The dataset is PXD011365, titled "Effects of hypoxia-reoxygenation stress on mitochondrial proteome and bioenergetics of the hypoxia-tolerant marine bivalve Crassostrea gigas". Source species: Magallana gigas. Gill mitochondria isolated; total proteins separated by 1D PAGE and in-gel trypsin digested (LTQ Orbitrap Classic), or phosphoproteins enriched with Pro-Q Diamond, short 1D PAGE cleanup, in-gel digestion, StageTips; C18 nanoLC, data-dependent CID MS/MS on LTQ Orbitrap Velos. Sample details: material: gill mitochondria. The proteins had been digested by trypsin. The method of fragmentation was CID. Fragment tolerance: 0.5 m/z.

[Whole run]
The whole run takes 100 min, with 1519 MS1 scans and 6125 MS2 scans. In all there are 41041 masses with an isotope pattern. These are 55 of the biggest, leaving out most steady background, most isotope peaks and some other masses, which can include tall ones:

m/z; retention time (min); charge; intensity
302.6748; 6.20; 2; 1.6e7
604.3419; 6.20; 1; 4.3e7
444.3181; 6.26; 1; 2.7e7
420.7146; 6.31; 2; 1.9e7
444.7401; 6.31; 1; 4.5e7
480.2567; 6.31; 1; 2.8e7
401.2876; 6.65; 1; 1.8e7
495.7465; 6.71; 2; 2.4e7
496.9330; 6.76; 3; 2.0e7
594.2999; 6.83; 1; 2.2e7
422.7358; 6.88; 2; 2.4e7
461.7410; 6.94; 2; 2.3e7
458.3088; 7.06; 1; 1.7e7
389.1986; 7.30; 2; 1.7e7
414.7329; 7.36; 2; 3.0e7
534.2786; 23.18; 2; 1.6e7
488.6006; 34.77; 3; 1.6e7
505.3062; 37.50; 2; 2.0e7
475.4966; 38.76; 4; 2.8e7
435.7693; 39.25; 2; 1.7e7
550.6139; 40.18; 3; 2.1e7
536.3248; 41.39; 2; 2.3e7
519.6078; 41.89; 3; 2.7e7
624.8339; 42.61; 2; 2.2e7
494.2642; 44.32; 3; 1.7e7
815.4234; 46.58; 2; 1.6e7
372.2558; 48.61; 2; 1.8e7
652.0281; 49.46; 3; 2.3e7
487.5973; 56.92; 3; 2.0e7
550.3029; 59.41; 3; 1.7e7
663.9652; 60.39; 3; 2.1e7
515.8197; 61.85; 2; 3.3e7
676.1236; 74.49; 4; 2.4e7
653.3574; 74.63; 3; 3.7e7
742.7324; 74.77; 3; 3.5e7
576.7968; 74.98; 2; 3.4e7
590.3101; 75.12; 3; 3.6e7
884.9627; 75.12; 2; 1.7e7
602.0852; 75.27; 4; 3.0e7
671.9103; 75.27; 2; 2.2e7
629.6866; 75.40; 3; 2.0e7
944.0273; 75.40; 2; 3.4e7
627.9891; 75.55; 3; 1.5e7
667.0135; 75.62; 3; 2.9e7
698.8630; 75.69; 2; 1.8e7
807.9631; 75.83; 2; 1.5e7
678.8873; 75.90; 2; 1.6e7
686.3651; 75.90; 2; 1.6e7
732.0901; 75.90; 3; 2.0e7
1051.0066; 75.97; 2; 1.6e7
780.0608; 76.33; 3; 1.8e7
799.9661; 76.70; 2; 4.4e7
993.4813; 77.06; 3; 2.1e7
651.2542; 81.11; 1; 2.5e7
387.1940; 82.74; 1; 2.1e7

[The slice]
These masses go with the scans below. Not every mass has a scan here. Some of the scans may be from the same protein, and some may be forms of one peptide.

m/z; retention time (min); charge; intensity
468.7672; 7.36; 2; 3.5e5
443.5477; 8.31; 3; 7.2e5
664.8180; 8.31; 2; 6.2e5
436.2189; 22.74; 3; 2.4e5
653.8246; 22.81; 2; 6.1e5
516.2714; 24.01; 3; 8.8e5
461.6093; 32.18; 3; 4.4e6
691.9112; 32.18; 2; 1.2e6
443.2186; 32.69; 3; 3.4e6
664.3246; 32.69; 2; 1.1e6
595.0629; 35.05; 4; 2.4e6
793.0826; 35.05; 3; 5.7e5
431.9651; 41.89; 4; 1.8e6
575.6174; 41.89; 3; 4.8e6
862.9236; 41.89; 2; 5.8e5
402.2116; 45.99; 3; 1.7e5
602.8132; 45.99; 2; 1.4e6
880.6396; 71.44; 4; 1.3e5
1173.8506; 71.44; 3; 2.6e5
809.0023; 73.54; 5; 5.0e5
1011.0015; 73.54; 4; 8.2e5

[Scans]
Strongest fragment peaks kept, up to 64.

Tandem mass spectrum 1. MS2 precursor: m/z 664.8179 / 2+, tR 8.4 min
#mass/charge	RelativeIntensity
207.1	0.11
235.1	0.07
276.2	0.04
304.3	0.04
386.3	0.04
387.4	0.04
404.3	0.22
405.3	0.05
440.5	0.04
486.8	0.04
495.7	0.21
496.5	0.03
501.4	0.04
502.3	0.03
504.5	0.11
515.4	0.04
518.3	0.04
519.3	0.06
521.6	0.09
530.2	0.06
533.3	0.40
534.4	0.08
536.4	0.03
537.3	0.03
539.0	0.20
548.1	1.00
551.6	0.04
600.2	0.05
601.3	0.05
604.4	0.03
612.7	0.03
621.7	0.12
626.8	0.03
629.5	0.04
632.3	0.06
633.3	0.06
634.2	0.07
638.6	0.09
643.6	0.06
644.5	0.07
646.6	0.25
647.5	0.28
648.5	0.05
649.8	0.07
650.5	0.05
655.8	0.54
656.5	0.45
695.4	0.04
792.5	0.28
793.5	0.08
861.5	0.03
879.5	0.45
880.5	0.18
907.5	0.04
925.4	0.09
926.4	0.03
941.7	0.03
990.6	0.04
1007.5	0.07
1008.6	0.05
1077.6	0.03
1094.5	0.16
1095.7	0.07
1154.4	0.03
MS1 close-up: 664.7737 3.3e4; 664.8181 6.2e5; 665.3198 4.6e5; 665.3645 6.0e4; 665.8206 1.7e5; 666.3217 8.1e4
What each peak is: 276.2 (y2); 404.3 (y3); 533.3 (y4); 792.5 (y6); 879.5 (y7); 1007.5 (y8); 504.5 (y8 2+); 1094.5 (y9); 548.1 (y9 2+); 621.7 (y10 2+); 235.1 (b2); 925.4 (b8); 1154.4 (b10); 386.3 (y3-H2O); 515.4 (y4-H2O); 861.5 (y7-H2O); 990.6 (y8-NH3); 1077.6 (y9-NH3); 539.0 (y9-H2O 2+); 304.3 (b3-H2O); 519.3 (b5-H2O); 907.5 (b8-H2O); 207.1 (a2); 655.8 (parent-H2O 2+); 405.3 (y3 M+1); 534.4 (y4 M+1); 793.5 (y6 M+1); 880.5 (y7 M+1); 926.4 (b8 M+1); 1008.6 (y8 M+1); 1095.7 (y9 M+1)
Ranking:
1. SFSQSMKEQTR: 99%
From: PID domain-containing protein (A0A8W8K5I0, Magallana gigas)

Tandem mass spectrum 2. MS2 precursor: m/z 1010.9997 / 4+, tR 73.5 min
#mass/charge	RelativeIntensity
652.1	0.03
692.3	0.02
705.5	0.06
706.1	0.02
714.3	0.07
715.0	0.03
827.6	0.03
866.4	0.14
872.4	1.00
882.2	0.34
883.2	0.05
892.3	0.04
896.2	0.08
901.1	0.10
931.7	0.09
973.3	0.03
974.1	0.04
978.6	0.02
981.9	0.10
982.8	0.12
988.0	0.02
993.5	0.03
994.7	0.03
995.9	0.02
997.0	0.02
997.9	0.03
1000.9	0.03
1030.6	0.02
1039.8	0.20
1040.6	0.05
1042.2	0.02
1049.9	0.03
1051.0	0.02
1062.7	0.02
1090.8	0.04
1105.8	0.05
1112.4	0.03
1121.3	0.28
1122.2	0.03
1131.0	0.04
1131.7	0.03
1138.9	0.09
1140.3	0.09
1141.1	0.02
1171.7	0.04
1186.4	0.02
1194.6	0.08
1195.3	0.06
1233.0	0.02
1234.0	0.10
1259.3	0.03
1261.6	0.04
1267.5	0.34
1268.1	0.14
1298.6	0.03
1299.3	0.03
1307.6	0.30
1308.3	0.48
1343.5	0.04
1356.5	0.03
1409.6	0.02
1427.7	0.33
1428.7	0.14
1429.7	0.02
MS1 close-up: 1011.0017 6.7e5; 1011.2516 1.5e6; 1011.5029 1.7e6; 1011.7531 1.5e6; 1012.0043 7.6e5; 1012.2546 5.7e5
What each peak is: 882.2 (y16 2+); 931.7 (y17 2+); 981.9 (y18 2+); 1039.8 (y19 2+); 1121.3 (y20 2+); 1194.6 (y21 2+); 1259.3 (y22 2+); 1307.6 (y23 2+); 872.4 (y23 3+); 896.2 (y24 3+); 1138.9 (y31 3+); 1234.0 (y34 3+); 1267.5 (y35 3+); 1427.7 (b14); 901.1 (b17 2+); 982.8 (b18 2+); 1090.8 (b20 2+); 1140.3 (b21 2+); 1428.7 (b14 M+1)
Ranking:
1. LQTGEVVESVKDAAPEFYDTVPTTGYFYSGANTEVKK: 90%
From: PID domain-containing protein (A0A8W8K5I0, Magallana gigas)

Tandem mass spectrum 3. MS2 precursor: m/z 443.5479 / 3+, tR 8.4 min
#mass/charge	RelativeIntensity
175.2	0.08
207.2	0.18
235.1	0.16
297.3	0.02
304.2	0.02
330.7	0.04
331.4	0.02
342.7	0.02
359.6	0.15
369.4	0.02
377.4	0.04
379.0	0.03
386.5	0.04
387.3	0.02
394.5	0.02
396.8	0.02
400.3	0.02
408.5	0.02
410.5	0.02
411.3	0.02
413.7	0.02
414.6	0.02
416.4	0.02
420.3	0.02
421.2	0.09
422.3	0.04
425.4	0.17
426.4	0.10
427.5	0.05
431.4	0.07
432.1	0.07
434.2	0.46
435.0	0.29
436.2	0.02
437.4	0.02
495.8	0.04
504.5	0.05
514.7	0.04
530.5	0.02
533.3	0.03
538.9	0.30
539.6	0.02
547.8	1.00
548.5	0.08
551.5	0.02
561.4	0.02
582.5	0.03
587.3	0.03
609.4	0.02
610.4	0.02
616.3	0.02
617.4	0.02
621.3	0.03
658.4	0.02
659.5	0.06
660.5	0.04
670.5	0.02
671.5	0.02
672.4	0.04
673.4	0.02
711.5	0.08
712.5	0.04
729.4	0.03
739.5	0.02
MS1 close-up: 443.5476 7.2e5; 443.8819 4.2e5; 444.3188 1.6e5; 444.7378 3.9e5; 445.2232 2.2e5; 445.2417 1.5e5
The same neutral mass as scan 1, in a different charge state and at about the same time. Shared peaks include that scan's b2, y4, y9 2+ and y10 2+.
What each peak is: 175.2 (y1); 533.3 (y4); 331.4 (y5 2+); 396.8 (y6 2+); 547.8 (y9 2+); 621.3 (y10 2+); 235.1 (b2); 538.9 (y9-H2O 2+); 359.6 (y9-H2O 3+); 207.2 (a2)
Ranking:
1. SFSQSMKEQTR: 99%
From: PID domain-containing protein (A0A8W8K5I0, Magallana gigas)

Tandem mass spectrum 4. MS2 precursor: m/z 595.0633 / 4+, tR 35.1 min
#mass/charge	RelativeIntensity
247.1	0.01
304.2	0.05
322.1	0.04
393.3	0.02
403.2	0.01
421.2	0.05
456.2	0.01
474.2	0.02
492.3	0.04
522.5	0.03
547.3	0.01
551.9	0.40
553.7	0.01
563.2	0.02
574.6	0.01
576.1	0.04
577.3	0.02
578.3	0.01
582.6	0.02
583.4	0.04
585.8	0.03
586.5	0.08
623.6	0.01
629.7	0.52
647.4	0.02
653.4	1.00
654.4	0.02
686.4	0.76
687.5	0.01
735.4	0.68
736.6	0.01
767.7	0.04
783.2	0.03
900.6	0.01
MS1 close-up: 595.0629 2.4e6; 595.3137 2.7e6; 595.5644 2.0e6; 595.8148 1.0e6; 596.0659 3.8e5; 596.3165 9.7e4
What each peak is: 783.2 (y14 2+); 522.5 (y14 3+); 629.7 (y17 3+); 653.4 (y18 3+); 686.4 (y19 3+); 735.4 (y20 3+); 322.1 (b3); 421.2 (b4); 492.3 (b5); 304.2 (b3-H2O); 474.2 (b5-H2O)
Ranking:
1. SSFVAPSHPTQIPQPQSGRVEK: 90%
From: PID domain-containing protein (A0A8W8K5I0, Magallana gigas)

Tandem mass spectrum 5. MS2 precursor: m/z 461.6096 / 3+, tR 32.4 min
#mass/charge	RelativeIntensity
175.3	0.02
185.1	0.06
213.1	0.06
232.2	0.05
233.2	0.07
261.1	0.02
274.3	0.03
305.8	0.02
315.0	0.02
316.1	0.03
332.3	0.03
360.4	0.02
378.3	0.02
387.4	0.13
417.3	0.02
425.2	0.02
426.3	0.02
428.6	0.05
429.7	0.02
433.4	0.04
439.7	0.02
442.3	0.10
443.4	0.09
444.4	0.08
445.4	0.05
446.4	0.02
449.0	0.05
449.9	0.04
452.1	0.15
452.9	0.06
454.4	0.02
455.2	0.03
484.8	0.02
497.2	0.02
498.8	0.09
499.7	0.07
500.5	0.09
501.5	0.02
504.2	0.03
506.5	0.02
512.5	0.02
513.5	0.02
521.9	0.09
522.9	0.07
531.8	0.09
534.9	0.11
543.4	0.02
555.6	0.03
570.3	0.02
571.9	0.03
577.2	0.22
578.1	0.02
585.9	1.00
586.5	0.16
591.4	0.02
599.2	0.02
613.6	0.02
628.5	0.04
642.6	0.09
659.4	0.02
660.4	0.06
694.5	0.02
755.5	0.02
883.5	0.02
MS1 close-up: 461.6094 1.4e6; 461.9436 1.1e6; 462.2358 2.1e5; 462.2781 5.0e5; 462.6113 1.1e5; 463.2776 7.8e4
What each peak is: 274.3 (y2); 387.4 (y3); 500.5 (y4); 628.5 (y5); 315.0 (y5 2+); 521.9 (y8 2+); 585.9 (y9 2+); 642.6 (y10 2+); 378.3 (b6 2+); 442.3 (b7 2+); 498.8 (b8 2+); 555.6 (b9 2+); 577.2 (y9-H2O 2+ or y9-NH3 2+); 501.5 (y4 M+1)
Ranking:
1. VIQREEQILVR: 99%
From: PID domain-containing protein (A0A8W8K5I0, Magallana gigas)

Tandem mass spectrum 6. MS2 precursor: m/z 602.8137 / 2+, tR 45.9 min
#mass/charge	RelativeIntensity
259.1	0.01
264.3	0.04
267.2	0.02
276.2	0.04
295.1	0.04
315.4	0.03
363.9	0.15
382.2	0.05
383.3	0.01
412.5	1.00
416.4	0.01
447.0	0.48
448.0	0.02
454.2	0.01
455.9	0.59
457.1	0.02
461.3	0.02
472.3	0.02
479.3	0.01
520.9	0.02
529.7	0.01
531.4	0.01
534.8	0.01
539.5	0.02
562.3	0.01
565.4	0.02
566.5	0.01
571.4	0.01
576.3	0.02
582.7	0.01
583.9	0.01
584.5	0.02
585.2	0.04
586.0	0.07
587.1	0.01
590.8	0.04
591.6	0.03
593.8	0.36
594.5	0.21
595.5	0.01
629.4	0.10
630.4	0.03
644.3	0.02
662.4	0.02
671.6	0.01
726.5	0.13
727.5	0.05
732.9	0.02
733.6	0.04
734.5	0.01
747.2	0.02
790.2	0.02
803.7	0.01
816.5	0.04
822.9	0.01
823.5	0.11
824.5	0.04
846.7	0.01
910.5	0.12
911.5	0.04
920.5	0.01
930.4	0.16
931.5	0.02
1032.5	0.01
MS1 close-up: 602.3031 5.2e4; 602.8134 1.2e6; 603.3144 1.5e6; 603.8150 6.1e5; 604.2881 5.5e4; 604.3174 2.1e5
What each peak is: 629.4 (y5); 315.4 (y5 2+); 726.5 (y6); 363.9 (y6 2+); 823.5 (y7); 412.5 (y7 2+); 910.5 (y8); 455.9 (y8 2+); 295.1 (b2); 382.2 (b3); 576.3 (b5); 447.0 (y8-H2O 2+); 267.2 (a2); 593.8 (parent-H2O 2+); 383.3 (b3 M+1); 630.4 (y5 M+1); 727.5 (y6 M+1); 824.5 (y7 M+1); 911.5 (y8 M+1)
Ranking:
1. FFSPPPPM[+15.9949]IR: 95%
From: PID domain-containing protein (A0A8W8K5I0, Magallana gigas)

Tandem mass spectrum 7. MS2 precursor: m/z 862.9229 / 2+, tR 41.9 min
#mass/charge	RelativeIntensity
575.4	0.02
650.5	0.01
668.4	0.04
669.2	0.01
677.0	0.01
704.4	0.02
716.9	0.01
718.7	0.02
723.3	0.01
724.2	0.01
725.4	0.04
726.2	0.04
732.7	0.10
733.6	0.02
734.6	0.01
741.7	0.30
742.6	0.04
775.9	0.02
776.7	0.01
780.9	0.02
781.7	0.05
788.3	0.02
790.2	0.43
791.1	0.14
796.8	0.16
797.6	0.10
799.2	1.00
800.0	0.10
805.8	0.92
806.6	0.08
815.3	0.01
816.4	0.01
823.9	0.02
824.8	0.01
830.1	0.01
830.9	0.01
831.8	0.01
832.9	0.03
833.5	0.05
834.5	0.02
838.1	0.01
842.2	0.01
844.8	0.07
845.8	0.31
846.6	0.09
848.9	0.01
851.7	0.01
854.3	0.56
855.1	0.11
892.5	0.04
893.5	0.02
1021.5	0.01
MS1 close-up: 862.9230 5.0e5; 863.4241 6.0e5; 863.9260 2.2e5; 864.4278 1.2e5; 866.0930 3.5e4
What each peak is: 892.5 (y7); 805.8 (y12 2+); 575.4 (b4); 833.5 (b6); 790.2 (b12 2+); 854.3 (parent-H2O 2+); 834.5 (b6 M+1); 893.5 (y7 M+1)
Ranking:
1. DFRREENQFLNEK: 99%
From: PID domain-containing protein (A0A8W8K5I0, Magallana gigas)

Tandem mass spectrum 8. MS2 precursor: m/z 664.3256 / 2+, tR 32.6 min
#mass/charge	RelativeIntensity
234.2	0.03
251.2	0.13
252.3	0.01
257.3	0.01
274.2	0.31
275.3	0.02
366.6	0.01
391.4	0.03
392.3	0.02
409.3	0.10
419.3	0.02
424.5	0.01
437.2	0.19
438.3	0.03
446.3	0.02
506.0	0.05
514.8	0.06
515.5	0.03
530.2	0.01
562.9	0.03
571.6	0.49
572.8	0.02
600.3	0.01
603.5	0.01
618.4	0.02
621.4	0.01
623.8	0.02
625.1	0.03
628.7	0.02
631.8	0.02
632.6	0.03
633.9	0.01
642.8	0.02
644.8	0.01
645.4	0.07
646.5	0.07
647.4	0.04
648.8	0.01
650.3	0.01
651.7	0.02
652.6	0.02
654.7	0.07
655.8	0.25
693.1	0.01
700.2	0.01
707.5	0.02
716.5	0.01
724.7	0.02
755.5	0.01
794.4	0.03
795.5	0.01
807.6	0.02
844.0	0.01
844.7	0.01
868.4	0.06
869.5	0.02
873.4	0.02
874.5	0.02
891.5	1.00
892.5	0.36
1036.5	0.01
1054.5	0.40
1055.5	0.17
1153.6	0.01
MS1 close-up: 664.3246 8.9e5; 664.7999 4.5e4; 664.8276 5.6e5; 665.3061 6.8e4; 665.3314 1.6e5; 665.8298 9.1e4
What each peak is: 274.2 (y2); 707.5 (y6); 794.4 (y7); 891.5 (y8); 514.8 (y9 2+); 571.6 (y10 2+); 437.2 (b4); 1054.5 (b10); 874.5 (y8-NH3); 419.3 (b4-H2O); 409.3 (a4); 438.3 (b4 M+1); 795.5 (y7 M+1); 892.5 (y8 M+1); 1055.5 (b10 M+1)
Ranking:
1. ADLHPSGFNDVR: 99%
From: PID domain-containing protein (A0A8W8K5I0, Magallana gigas)

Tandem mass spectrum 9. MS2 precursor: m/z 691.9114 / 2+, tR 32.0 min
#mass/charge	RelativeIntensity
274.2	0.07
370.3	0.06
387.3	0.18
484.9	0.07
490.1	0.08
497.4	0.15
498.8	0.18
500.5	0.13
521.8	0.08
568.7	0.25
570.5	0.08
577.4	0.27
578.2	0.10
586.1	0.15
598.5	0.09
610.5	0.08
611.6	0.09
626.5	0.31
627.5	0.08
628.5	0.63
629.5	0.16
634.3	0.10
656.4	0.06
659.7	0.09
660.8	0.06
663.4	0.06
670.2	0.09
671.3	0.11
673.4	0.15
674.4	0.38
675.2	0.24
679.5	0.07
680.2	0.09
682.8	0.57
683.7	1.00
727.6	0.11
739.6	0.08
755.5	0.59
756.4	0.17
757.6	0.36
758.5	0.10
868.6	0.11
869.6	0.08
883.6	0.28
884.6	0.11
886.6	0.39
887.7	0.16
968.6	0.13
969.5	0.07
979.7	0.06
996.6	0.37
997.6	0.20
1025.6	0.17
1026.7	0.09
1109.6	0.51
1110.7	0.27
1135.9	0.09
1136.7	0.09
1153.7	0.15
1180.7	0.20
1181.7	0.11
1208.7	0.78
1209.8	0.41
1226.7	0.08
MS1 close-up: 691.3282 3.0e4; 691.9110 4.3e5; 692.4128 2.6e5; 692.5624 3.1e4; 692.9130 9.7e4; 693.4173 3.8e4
Same neutral mass as scan 5, in a different charge state and at about the same time. The peaks in common include that scan's b8 2+, y2, y3, y4, y5, y8 2+ and y9 2+.
What each peak is: 274.2 (y2); 387.3 (y3); 500.5 (y4); 628.5 (y5); 757.6 (y6); 886.6 (y7); 521.8 (y8 2+); 586.1 (y9 2+); 497.4 (b4); 626.5 (b5); 755.5 (b6); 883.6 (b7); 996.6 (b8); 498.8 (b8 2+); 1109.6 (b9); 1208.7 (b10); 610.5 (y5-H2O); 739.6 (y6-H2O); 868.6 (y7-H2O); 1025.6 (y8-NH3); 1153.7 (y9-NH3); 979.7 (b8-NH3); 968.6 (a8); 1180.7 (a10); 682.8 (parent-H2O 2+); 627.5 (b5 M+1); 629.5 (y5 M+1); 756.4 (b6 M+1); 758.5 (y6 M+1); 884.6 (b7 M+1); 887.7 (y7 M+1); 997.6 (b8 M+1); 1026.7 (y8-NH3 M+1); 1110.7 (b9 M+1); 1209.8 (b10 M+1)
Ranking:
1. VIQREEQILVR: 99%
From: PID domain-containing protein (A0A8W8K5I0, Magallana gigas)

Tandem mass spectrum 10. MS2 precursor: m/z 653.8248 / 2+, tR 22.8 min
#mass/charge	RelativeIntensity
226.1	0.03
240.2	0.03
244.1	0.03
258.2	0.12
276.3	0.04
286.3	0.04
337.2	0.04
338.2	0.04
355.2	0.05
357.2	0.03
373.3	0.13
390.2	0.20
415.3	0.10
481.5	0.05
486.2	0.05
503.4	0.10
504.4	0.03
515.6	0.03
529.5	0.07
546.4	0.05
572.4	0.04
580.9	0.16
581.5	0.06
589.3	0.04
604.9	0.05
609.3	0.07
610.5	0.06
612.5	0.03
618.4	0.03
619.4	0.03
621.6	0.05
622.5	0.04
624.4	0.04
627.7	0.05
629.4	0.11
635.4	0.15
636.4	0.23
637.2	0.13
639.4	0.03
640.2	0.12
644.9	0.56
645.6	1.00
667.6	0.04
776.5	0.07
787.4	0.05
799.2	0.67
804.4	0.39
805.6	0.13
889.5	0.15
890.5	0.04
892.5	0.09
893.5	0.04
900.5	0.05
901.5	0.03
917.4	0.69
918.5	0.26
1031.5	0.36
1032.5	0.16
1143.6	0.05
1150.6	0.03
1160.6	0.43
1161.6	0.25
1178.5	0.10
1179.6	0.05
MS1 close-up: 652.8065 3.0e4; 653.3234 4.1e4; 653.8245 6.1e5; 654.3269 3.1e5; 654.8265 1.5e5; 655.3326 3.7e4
Against scan 7, the neutral mass is about 418.20 Da lighter. Recurring here: that scan's y7. Moved by the same mass, divided by the ion's charge: scan 7's b6 to 415.3 (b3 here), b12 2+ to 580.9 (b9 2+ here).
What each peak is: 276.3 (y2); 390.2 (y3); 503.4 (y4); 892.5 (y7); 1150.6 (y9); 286.3 (b2); 415.3 (b3); 804.4 (b6); 917.4 (b7); 1031.5 (b8); 1160.6 (b9); 580.9 (b9 2+); 373.3 (y3-NH3); 486.2 (y4-NH3); 639.4 (b5-H2O); 640.2 (b5-NH3); 787.4 (b6-NH3); 900.5 (b7-NH3); 1143.6 (b9-NH3); 776.5 (a6); 889.5 (a7); 258.2 (a2 or y2-H2O); 644.9 (parent-H2O 2+); 504.4 (y4 M+1); 805.6 (b6 M+1); 893.5 (y7 M+1); 901.5 (b7-NH3 M+1); 918.5 (b7 M+1); 1032.5 (b8 M+1); 1161.6 (b9 M+1)
Ranking:
1. REENQFLNEK: 99%
From: PID domain-containing protein (A0A8W8K5I0, Magallana gigas)

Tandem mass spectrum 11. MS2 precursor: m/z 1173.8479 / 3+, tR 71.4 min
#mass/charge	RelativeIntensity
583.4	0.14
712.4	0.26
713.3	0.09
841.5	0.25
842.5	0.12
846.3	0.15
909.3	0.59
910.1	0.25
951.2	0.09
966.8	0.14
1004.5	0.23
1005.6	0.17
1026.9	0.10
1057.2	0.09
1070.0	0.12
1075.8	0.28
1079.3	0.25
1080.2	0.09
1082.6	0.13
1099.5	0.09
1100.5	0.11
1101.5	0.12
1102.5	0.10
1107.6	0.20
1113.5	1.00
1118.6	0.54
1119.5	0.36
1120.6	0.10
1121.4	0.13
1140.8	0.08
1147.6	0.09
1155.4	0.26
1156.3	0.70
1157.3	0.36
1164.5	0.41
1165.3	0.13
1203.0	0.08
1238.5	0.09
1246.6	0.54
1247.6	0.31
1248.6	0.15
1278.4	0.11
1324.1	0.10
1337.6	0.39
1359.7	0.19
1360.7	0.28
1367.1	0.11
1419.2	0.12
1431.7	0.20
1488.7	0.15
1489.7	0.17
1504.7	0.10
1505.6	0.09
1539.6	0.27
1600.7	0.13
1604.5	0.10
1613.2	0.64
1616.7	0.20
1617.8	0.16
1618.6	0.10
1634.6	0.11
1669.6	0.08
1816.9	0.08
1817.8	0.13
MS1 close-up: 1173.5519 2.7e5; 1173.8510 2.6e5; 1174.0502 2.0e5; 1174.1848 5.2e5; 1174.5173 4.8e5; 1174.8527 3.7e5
What each peak is: 1057.2 (y18 2+); 1121.4 (y19 2+); 1203.0 (y20 2+); 1238.5 (y21 2+); 1337.6 (y23 2+); 1419.2 (y24 2+); 846.3 (b8); 1278.4 (b12); 1634.6 (b15); 1246.6 (b23 2+); 1367.1 (b25 2+); 1431.7 (b26 2+); 1539.6 (b28 2+); 1613.2 (b29 2+); 1669.6 (b30 2+); 1616.7 (b15-H2O); 1617.8 (b15-H2O M+1)
Ranking:
1. GNPNGDQYPTAYELNNAGNDDDRQIESEFIY: 90%
From: PID domain-containing protein (A0A8W8K5I0, Magallana gigas)

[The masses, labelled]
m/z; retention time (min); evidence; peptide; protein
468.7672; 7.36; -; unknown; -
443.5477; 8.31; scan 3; SFSQSMKEQTR; PID domain-containing protein (A0A8W8K5I0)
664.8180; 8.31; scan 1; SFSQSMKEQTR; PID domain-containing protein (A0A8W8K5I0)
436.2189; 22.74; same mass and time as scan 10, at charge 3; REENQFLNEK; PID domain-containing protein (A0A8W8K5I0)
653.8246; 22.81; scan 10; REENQFLNEK; PID domain-containing protein (A0A8W8K5I0)
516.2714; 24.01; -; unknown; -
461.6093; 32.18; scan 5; VIQREEQILVR; PID domain-containing protein (A0A8W8K5I0)
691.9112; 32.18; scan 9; VIQREEQILVR; PID domain-containing protein (A0A8W8K5I0)
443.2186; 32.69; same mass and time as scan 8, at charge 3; ADLHPSGFNDVR; PID domain-containing protein (A0A8W8K5I0)
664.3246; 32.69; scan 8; ADLHPSGFNDVR; PID domain-containing protein (A0A8W8K5I0)
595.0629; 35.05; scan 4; SSFVAPSHPTQIPQPQSGRVEK; PID domain-containing protein (A0A8W8K5I0)
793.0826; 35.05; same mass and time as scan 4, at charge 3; SSFVAPSHPTQIPQPQSGRVEK; PID domain-containing protein (A0A8W8K5I0)
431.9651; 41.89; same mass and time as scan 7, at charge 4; DFRREENQFLNEK; PID domain-containing protein (A0A8W8K5I0)
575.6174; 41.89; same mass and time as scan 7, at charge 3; DFRREENQFLNEK; PID domain-containing protein (A0A8W8K5I0)
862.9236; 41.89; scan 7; DFRREENQFLNEK; PID domain-containing protein (A0A8W8K5I0)
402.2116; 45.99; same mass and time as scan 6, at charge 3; FFSPPPPM[+15.9949]IR; PID domain-containing protein (A0A8W8K5I0)
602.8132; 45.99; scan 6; FFSPPPPM[+15.9949]IR; PID domain-containing protein (A0A8W8K5I0)
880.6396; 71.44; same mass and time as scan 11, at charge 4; GNPNGDQYPTAYELNNAGNDDDRQIESEFIY; PID domain-containing protein (A0A8W8K5I0)
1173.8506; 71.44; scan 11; GNPNGDQYPTAYELNNAGNDDDRQIESEFIY; PID domain-containing protein (A0A8W8K5I0)
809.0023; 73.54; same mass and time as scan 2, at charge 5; LQTGEVVESVKDAAPEFYDTVPTTGYFYSGANTEVKK; PID domain-containing protein (A0A8W8K5I0)
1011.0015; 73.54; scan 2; LQTGEVVESVKDAAPEFYDTVPTTGYFYSGANTEVKK; PID domain-containing protein (A0A8W8K5I0)

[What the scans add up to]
- Scans 1, 2, 3, 4, 5, 6, 7, 8, 9, 10 and 11: 9 peptides of PID domain-containing protein (A0A8W8K5I0, Magallana gigas). These scans cover residues 53-63, 225-246, 266-314, 391-400, 612-635 and 639-669 of its 669 residues.